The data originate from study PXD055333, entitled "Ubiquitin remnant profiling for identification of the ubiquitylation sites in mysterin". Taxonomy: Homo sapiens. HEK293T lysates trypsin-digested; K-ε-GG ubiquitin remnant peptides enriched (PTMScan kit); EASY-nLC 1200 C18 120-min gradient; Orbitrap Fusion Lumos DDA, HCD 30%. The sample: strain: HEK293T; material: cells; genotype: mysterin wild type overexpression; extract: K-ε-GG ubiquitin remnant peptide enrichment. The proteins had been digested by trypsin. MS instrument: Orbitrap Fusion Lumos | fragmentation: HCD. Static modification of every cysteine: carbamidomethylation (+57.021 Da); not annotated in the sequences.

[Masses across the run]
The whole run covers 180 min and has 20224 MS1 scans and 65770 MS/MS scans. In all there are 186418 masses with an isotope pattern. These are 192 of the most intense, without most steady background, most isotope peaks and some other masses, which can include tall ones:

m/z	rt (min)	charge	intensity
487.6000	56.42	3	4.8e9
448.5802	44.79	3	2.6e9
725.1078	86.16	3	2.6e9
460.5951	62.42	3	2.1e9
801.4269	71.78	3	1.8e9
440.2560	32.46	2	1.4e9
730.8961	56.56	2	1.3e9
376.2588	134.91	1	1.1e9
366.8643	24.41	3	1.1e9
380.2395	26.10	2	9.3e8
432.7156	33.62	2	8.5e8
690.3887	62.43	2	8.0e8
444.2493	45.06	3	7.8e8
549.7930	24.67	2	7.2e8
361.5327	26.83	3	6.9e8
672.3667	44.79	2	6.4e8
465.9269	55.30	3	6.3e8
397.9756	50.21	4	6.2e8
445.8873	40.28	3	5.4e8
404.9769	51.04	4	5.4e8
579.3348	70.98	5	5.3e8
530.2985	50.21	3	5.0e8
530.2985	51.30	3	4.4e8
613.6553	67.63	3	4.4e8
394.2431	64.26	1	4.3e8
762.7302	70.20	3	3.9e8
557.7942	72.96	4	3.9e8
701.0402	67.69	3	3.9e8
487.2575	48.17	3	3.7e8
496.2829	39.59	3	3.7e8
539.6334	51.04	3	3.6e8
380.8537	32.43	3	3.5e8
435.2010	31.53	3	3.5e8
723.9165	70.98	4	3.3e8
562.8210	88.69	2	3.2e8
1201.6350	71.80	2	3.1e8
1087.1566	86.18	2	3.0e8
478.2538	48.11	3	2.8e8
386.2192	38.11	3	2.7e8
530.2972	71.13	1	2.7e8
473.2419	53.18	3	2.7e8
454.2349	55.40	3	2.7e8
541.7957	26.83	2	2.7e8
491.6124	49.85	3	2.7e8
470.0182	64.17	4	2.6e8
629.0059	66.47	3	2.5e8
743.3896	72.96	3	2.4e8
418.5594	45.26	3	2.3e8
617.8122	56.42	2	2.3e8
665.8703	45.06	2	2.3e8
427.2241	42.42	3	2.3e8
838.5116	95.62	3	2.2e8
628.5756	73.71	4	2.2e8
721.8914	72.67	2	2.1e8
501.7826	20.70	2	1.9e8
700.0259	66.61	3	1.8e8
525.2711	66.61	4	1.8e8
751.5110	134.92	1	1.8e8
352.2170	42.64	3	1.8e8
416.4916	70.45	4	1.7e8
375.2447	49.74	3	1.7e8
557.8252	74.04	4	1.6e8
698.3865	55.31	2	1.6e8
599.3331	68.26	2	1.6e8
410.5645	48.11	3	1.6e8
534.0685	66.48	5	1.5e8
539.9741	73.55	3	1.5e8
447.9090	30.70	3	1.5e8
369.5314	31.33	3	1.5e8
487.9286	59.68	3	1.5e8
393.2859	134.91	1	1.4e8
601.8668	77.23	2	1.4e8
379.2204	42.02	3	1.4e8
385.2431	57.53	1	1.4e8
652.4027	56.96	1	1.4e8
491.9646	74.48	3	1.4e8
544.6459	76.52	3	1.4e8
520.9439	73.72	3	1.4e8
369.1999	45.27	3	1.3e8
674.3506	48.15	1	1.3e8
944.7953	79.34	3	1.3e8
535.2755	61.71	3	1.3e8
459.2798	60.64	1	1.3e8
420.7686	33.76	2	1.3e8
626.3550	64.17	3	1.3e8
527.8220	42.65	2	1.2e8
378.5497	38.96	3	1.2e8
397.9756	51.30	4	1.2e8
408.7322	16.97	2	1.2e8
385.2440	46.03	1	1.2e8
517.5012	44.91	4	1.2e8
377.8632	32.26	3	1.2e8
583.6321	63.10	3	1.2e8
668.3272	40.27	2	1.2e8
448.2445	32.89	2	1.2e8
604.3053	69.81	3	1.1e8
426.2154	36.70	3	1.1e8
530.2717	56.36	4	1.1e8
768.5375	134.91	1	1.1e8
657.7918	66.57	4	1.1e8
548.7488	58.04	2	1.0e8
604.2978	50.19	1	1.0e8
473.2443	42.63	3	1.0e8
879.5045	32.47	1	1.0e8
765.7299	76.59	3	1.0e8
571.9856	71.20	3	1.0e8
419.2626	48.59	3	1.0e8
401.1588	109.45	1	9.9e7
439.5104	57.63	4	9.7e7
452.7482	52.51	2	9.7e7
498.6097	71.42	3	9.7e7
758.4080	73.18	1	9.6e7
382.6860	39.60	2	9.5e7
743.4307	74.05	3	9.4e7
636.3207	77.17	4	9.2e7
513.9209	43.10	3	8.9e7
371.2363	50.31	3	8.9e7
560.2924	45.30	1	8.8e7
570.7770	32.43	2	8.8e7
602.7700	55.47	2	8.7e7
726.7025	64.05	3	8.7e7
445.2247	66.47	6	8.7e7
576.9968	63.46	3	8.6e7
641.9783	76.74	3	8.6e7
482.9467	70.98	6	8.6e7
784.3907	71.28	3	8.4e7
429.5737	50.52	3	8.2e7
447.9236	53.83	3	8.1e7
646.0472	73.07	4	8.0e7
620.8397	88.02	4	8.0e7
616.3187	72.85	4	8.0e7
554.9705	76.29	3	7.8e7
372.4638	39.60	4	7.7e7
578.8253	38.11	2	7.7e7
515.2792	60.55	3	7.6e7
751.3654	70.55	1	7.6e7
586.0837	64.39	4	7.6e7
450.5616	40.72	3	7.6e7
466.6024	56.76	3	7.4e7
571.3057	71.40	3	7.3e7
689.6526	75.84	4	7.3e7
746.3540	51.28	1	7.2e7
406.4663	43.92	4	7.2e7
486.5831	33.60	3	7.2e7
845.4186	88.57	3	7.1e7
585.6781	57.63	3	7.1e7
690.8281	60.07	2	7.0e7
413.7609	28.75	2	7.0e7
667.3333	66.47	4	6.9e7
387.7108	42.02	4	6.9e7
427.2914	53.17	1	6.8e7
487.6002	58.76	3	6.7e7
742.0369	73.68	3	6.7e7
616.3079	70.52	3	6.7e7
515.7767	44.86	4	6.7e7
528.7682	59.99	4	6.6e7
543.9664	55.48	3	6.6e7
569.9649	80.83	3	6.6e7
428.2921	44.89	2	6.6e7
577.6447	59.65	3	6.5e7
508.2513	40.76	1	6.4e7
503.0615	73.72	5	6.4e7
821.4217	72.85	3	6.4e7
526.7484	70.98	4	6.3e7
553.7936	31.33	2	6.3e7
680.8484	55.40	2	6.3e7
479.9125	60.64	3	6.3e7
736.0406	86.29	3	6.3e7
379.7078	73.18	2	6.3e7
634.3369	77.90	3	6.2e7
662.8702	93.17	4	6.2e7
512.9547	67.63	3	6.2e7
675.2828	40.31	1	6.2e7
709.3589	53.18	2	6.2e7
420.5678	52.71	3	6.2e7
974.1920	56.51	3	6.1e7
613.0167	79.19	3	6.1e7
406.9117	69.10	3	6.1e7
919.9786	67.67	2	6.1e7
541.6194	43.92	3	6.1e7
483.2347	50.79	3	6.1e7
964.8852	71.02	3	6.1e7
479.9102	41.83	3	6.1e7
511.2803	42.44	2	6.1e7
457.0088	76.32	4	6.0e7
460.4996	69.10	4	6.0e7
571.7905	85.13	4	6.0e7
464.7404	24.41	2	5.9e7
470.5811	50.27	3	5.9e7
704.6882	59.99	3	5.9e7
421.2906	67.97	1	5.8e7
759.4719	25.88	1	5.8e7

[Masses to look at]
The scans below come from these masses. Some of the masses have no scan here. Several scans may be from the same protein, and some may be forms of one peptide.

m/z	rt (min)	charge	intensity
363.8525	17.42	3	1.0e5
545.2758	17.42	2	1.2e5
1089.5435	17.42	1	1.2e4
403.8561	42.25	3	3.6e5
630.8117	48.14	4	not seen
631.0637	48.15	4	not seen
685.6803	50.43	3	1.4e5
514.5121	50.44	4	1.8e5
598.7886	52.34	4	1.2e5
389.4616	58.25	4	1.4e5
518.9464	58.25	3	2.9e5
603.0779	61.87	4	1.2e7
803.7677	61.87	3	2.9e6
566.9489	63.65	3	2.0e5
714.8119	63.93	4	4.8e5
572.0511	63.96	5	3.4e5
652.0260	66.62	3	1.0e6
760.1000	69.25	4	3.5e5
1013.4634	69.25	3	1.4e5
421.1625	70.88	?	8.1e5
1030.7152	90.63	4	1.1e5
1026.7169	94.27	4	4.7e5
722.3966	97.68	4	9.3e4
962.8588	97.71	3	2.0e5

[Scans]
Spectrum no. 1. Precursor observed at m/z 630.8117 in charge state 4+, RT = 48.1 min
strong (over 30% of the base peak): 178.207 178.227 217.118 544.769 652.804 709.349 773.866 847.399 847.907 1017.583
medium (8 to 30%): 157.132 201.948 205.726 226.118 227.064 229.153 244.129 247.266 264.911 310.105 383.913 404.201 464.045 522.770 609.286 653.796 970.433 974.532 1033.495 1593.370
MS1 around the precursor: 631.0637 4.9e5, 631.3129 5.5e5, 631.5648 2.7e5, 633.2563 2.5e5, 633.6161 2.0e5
Candidate sequences: {"K(+114.04)QAQEKFELSENCSERPGLR": "likely", "KQAQEK(+114.04)FELSENCSERPGLR": "unlikely"}
Same sequence; the site is what is uncertain.
Source protein: Dynactin subunit 1 (DCTN1, Q14203)
Peak annotations, assuming the first:
y9++ 544.769
y10++ 609.286
y11++ 652.804
y12++ 709.349
b12++ 773.866
y14++ 847.399
y14++ M+1 847.907

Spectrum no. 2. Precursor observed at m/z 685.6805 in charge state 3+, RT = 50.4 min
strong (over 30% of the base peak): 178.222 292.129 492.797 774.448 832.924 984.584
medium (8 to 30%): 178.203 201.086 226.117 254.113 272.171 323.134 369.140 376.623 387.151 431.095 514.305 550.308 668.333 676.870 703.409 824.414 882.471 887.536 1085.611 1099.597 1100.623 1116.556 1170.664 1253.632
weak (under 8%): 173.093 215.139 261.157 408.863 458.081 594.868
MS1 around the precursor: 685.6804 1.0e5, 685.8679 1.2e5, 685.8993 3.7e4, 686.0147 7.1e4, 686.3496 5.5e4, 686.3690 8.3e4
Candidate sequences: {"SGFVPNTVHSSEEAVK(+114.04)PR": "probable"}
Source protein: Ras-related protein Rab-39A (RAB39A, Q14964)
Peak annotations:
y2 272.171
b3 292.129
y3 514.305
y11-NH3++ 668.333
y14-NH3++ 824.414
y14++ 832.924
y15++ 882.471
y9 1116.556
y10 1253.632

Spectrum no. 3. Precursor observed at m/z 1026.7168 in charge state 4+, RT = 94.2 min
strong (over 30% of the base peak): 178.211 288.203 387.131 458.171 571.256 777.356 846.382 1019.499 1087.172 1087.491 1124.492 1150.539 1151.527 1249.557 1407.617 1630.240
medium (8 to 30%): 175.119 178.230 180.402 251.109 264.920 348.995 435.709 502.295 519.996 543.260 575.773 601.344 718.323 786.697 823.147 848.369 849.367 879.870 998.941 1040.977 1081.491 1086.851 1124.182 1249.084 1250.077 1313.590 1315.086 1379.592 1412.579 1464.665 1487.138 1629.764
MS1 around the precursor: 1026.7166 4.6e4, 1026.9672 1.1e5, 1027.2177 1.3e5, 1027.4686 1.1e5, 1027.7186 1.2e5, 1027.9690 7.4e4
Candidate sequences: {"CPEALFQPSFLGMESCGIHETTFNSIMK(+114.04)CDVDIR": "probable"}
Source protein: Actin, cytoplasmic 2 (ACTG1, P63261) (or a close relative)
Peak annotations:
y1 175.119
y2 288.203
b3 387.131
b4 458.171
y4 502.295
a5 543.260
b5 571.256
y8++ 575.773
b6 718.323
y6 777.356
b7 846.382
y7 1019.499
b19++ 1081.491
y8 1150.539
y20++ 1249.084
y21++ 1313.590
y23++ 1407.617
y27++ 1629.764

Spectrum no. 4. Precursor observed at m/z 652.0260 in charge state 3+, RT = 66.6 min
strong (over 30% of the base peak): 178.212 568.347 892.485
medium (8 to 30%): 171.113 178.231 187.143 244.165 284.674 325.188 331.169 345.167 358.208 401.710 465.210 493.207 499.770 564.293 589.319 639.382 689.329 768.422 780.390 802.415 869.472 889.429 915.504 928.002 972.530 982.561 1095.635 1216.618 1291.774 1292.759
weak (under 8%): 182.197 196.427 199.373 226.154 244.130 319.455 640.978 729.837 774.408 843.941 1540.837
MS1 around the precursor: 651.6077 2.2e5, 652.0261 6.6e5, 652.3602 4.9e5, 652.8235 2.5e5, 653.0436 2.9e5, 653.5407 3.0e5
Candidate sequences: {"VAPEEHPVLLTEAPLNPK": "probable", "VAPDEHPILLTEAPLNPK": "unlikely"}
More than one sequence is compatible with the scan.
Source protein: Actin, cytoplasmic 2 (ACTG1, P63261) (or a close relative)
Peak annotations, assuming the first:
b2 171.113
y2-H2O 226.154
y2 244.165
y5++ 284.674
int. PLN 325.188
y3 358.208
int. PEEH 493.207
y5 568.347
y6 639.382
int. PEEHPV 689.329
y7 768.422
y15++ 843.941
y8 869.472
y16++ 892.485
y17++ 928.002
b9 972.530
y9 982.561
y10 1095.635
y12 1291.774
y14-NH3 1540.837

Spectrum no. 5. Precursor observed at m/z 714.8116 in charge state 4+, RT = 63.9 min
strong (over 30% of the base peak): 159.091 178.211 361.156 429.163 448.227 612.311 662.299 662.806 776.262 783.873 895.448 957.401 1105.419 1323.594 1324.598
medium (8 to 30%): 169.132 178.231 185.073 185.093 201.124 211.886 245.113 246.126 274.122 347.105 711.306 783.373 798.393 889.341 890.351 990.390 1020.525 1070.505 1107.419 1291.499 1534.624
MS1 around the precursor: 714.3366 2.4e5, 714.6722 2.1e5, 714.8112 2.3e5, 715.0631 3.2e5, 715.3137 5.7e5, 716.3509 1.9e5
Candidate sequences: {"CFHCGGGLTDWK(+114.04)PSEDPWEQHAK": "probable"}
Source protein: E3 ubiquitin-protein ligase XIAP (XIAP, P98170)
Peak annotations:
immonium W 159.091
int. PS 185.093
y2-NH3 201.124
int. PSED 429.163
y7++ 448.227
y5 612.311
y11++ 662.299
y11++ M+1 662.806
b7 776.262
y12++ 783.373
y12++ M+1 783.873
y6 798.393
b8 889.341
b8 M+1 890.351
y7 895.448
b9 990.390
b10 1105.419
b11 1291.499
y11 1323.594
y11 M+1 1324.598

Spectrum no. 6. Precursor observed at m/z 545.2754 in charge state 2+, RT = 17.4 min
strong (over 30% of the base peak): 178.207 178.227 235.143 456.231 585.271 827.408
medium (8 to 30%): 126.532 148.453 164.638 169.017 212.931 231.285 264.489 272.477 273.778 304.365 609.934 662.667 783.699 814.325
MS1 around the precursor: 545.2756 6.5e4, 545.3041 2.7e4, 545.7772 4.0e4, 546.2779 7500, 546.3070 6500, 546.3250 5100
Candidate sequences: {"YVK(+114.04)ESHGR": "probable"}
Source protein: Beta-citrylglutamate synthase B (RIMKLB, Q9ULI2)
Peak annotations:
a2 235.143
y4 456.231
y5 585.271
y6 827.408

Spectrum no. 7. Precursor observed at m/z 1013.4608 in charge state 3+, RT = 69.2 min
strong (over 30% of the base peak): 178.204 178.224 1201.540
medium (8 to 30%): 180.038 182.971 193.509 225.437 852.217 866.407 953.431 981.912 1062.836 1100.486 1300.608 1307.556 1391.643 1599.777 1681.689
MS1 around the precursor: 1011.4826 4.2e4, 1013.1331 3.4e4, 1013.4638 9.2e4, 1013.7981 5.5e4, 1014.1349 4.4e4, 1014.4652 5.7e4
Candidate sequences: {"AKEEQQDDTVYMGK(+114.04)VTFSCAAGFGQR as its M+1 isotope": "likely", "AKEEQQ(+0.98)DDTVYMGK(+114.04)VTFSCAAGFGQR": "unlikely", "AKEEQ(+0.98)QDDTVYMGK(+114.04)VTFSCAAGFGQR": "unlikely"}
The 1 Da shift has two readings: isotope or deamidation.
Source protein: Dynactin subunit 1 (DCTN1, Q14203)
Peak annotations, assuming the first:
y8 866.407
y9 953.431
y10 1100.486
y11 1201.540
y12 1300.608
b11 1307.556
y14 1599.777

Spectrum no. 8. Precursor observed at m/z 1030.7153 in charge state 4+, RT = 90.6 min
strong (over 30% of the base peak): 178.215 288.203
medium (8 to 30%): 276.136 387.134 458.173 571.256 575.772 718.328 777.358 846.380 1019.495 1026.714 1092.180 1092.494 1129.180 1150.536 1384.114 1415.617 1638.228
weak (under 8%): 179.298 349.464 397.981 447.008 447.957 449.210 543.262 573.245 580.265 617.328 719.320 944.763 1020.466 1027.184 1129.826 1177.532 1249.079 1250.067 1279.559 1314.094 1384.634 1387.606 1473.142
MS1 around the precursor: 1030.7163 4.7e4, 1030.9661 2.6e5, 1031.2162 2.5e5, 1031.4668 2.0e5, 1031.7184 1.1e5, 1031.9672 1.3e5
Relative to scan 3, the neutral mass is about 15.99 Da heavier. The peaks in common include scan 3's b6, b7, y2, y6, y7, y8, y8++ and y20++. Moved by the same mass, divided by the ion's charge: scan 3's y23++ to 1415.617.
Candidate sequences: {"CPEALFQPSFLGM(+15.99)ESCGIHETTFNSIMK(+114.04)CDVDIR": "probable"}
Source protein: Actin, cytoplasmic 2 (ACTG1, P63261) (or a close relative)
Peak annotations:
int. FQ 276.136
y2 288.203
b3 387.134
b4 458.173
a5 543.262
b5 571.256
y8++ 575.772
y5 617.328
b6 718.328
y6 777.358
b7 846.380
y7 1019.495
y8 1150.536
b10 1177.532
y20++ 1249.079
y23++ 1415.617

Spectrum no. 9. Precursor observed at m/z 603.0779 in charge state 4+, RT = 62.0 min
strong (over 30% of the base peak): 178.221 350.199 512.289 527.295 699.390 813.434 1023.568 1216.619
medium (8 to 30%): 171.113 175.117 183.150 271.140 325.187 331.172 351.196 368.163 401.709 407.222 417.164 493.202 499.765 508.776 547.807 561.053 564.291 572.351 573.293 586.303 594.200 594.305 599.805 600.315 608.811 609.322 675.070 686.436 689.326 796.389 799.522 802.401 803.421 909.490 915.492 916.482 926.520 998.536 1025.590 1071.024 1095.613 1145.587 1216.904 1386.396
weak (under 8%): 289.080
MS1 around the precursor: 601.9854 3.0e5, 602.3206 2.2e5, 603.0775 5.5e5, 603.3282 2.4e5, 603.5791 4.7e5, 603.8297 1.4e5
Against scan 4, this peptide measures about 455.23 Da heavier. Shared peaks include that scan's b2. Shifted by that mass, divided by the ion's charge: that scan's y2 to 699.390 (y5 here), y3 to 813.434 (y6 here), y5 to 1023.568 (y8 here), y5++ to 512.289 (y8++ here).
Candidate sequences: {"VAPEEHPVLLTEAPLNPK(+114.04)ANR": "probable"}
Source protein: Actin, cytoplasmic 2 (ACTG1, P63261) (or a close relative)
Peak annotations:
b2 171.113
y1 175.117
int. PLN 325.187
y5++ 350.199
y6++ 407.222
int. PEEH 493.202
y8++ 512.289
y9++ 547.807
int. PEEHPV 689.326
y5 699.390
y6 813.434
y7-NH3 909.490
y7 926.520
y17-NH3++ 998.536
y8 1023.568

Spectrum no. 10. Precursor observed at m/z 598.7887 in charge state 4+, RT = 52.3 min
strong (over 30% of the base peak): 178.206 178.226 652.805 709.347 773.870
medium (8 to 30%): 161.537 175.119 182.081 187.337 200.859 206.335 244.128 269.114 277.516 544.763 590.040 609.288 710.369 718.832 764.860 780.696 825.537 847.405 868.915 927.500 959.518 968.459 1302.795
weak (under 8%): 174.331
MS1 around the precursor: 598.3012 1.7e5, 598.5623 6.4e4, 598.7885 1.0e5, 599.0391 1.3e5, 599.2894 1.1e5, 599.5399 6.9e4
Candidate sequences: {"QAQEK(+114.04)FELSENCSERPGLR": "probable"}
Source protein: Dynactin subunit 1 (DCTN1, Q14203)
Peak annotations:
y1 175.119
b8++ 544.763
y10++ 609.288
b10++ 652.805
y12++ 709.347
y13-H2O++ 764.860
y13++ 773.870
y14++ 847.405
y15++ 968.459

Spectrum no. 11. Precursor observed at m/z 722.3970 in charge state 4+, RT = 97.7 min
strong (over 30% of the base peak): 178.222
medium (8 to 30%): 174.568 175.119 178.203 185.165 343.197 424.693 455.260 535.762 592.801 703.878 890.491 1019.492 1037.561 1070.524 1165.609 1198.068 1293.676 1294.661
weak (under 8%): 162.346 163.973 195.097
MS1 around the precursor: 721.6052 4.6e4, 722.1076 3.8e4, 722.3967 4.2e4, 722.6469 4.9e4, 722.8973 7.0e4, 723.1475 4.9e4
Candidate sequences: {"AALSSQQQQQLALLLQQFQTLK(+114.04)MR": "probable"}
Source protein: GRB10-interacting GYF protein 2 (GIGYF2, Q6Y7W6)
Peak annotations:
y1 175.119
b4 343.197
y10++ 703.878
y6 890.491
y7 1037.561
b10 1070.524
y8 1165.609
y9 1293.676

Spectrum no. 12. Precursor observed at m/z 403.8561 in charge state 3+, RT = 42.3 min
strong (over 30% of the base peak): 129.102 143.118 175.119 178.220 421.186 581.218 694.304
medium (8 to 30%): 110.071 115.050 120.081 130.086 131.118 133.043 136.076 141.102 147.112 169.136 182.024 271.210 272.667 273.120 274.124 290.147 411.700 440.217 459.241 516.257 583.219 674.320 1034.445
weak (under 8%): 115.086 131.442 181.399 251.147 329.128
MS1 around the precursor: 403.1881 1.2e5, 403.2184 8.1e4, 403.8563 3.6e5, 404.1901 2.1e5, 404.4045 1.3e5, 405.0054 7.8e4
Candidate sequences: {"LCK(+114.04)ICMDR": "confident"}
Source protein: E3 ubiquitin-protein ligase XIAP (XIAP, P98170) (or a close relative)
Peak annotations:
immonium C(cam) 133.043
y1 175.119
y2-NH3 273.120
b2 274.124
y2 290.147
y3 421.186
b3 516.257
y4 581.218
y5 694.304

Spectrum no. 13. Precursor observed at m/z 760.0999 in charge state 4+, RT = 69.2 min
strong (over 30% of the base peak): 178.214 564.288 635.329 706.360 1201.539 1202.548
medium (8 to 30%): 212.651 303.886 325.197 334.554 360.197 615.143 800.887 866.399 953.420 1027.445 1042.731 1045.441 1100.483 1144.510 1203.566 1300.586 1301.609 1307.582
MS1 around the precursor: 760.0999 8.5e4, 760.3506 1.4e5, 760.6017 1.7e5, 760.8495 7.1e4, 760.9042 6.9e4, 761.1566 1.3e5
Candidate sequences: {"AKEEQQDDTVYMGK(+114.04)VTFSCAAGFGQR": "probable"}
Source protein: Dynactin subunit 1 (DCTN1, Q14203)
Peak annotations:
y3 360.197
y5 564.288
y6 635.329
y7 706.360
y8 866.399
y9 953.420
b9-H2O 1027.445
b9 1045.441
y10 1100.483
b10 1144.510
y11 1201.539
y11 M+1 1202.548
y12 1300.586
b11 1307.582

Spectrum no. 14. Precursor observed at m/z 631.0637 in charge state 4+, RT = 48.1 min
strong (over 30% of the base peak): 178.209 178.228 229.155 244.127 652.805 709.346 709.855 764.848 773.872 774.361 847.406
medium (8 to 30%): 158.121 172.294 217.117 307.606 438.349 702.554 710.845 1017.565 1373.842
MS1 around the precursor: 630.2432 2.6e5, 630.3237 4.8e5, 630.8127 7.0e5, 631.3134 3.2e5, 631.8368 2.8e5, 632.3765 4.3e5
Candidate sequences: {"K(+114.04)QAQEKFELSENCSERPGLR as its M+1 isotope": "possible", "KQAQEK(+114.04)FELSENCSERPGLR as its M+1 isotope": "unlikely"}
Same sequence; the site is what is uncertain.
Source protein: Dynactin subunit 1 (DCTN1, Q14203), if the peptide is right
Peak annotations, assuming the first:
y11++ 652.805
y12++ 709.346
y13-H2O++ 764.848
b12++ 773.872
y14++ 847.406

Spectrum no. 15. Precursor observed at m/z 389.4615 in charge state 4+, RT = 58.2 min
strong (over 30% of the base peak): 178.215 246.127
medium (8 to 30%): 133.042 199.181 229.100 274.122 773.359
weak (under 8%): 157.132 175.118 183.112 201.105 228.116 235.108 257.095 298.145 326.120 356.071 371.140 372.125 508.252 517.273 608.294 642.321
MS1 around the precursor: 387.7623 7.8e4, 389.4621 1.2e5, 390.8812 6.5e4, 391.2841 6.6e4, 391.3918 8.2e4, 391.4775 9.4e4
Candidate sequences: {"LLLAEK(+114.04)MGHLCR": "probable"}
Source protein: Vacuolar protein-sorting-associated protein 36 (VPS36, Q86VN1)
Peak annotations:
immonium C(cam) 133.042
y1 175.118
a2 199.181
y7++ 508.252
y9++ 608.294
y5 642.321
y6 773.359

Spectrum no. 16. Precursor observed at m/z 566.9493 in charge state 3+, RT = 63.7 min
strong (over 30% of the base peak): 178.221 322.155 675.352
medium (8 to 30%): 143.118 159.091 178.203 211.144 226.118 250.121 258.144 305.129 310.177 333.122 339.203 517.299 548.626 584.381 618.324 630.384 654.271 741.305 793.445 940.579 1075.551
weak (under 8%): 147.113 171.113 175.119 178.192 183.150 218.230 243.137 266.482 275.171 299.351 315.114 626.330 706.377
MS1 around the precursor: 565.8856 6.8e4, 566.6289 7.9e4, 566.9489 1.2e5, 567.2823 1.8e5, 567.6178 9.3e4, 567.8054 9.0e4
Candidate sequences: {"WYPGCK(+114.04)YLLEQK": "confident"}
Source protein: E3 ubiquitin-protein ligase XIAP (XIAP, P98170)
Peak annotations:
y1 147.113
immonium W 159.091
y2-NH3 258.144
y2 275.171
int. PGC 315.114
a2 322.155
y4 517.299
y5 630.384
y10++ 675.352
y6 793.445

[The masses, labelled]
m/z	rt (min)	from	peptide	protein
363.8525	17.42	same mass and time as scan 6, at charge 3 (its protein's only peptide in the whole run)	YVK(+114.04)ESHGR	RIMKLB (rests on one peptide)
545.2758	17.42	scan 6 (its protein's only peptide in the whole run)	YVK(+114.04)ESHGR	RIMKLB (rests on one peptide)
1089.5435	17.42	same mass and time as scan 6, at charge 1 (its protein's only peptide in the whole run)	YVK(+114.04)ESHGR	RIMKLB (rests on one peptide)
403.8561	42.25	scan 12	LCK(+114.04)ICMDR	XIAP (or a close relative)
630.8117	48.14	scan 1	K(+114.04)QAQEKFELSENCSERPGLR (site uncertain)	DCTN1
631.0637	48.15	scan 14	K(+114.04)QAQEKFELSENCSERPGLR as its M+1 isotope (only a guess)	DCTN1, if the peptide is right
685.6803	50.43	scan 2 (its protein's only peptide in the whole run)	SGFVPNTVHSSEEAVK(+114.04)PR	RAB39A (rests on one peptide)
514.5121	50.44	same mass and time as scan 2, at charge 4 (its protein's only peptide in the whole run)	SGFVPNTVHSSEEAVK(+114.04)PR	RAB39A (rests on one peptide)
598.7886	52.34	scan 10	QAQEK(+114.04)FELSENCSERPGLR	DCTN1
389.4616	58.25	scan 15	LLLAEK(+114.04)MGHLCR	VPS36
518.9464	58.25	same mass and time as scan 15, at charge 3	LLLAEK(+114.04)MGHLCR	VPS36
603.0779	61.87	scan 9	VAPEEHPVLLTEAPLNPK(+114.04)ANR	ACTG1 (or a close relative)
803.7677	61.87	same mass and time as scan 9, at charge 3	VAPEEHPVLLTEAPLNPK(+114.04)ANR	ACTG1 (or a close relative)
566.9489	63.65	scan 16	WYPGCK(+114.04)YLLEQK	XIAP
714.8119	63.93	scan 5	CFHCGGGLTDWK(+114.04)PSEDPWEQHAK	XIAP
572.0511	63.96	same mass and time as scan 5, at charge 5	CFHCGGGLTDWK(+114.04)PSEDPWEQHAK	XIAP
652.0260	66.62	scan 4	VAPEEHPVLLTEAPLNPK	ACTG1 (or a close relative)
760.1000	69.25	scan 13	AKEEQQDDTVYMGK(+114.04)VTFSCAAGFGQR	DCTN1
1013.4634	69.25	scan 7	AKEEQQDDTVYMGK(+114.04)VTFSCAAGFGQR as its M+1 isotope (uncertain)	DCTN1
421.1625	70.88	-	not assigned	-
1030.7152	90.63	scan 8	CPEALFQPSFLGM(+15.99)ESCGIHETTFNSIMK(+114.04)CDVDIR	ACTG1 (or a close relative)
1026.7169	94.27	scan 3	CPEALFQPSFLGMESCGIHETTFNSIMK(+114.04)CDVDIR	ACTG1 (or a close relative)
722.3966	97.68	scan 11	AALSSQQQQQLALLLQQFQTLK(+114.04)MR	GIGYF2
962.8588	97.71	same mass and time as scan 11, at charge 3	AALSSQQQQQLALLLQQFQTLK(+114.04)MR	GIGYF2

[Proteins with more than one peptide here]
- Scans 1, 7, 10 and 13: 3 peptides of Dynactin subunit 1 (DCTN1, Q14203). These scans cover residues 624-643 and 1234-1259 of its 1278 residues. Scan 14 may belong here too.
- Scans 3, 4, 8 and 9: 3 peptides of Actin, cytoplasmic 2 (ACTG1, P63261). These scans cover residues 96-116 and 257-290 of its 375 residues. Each could also come from a close relative.
- Scans 5, 12 and 16: 3 peptides of E3 ubiquitin-protein ligase XIAP (XIAP, P98170). These scans cover residues 300-334 and 449-456 of its 497 residues. 1 of the peptides could also come from a close relative.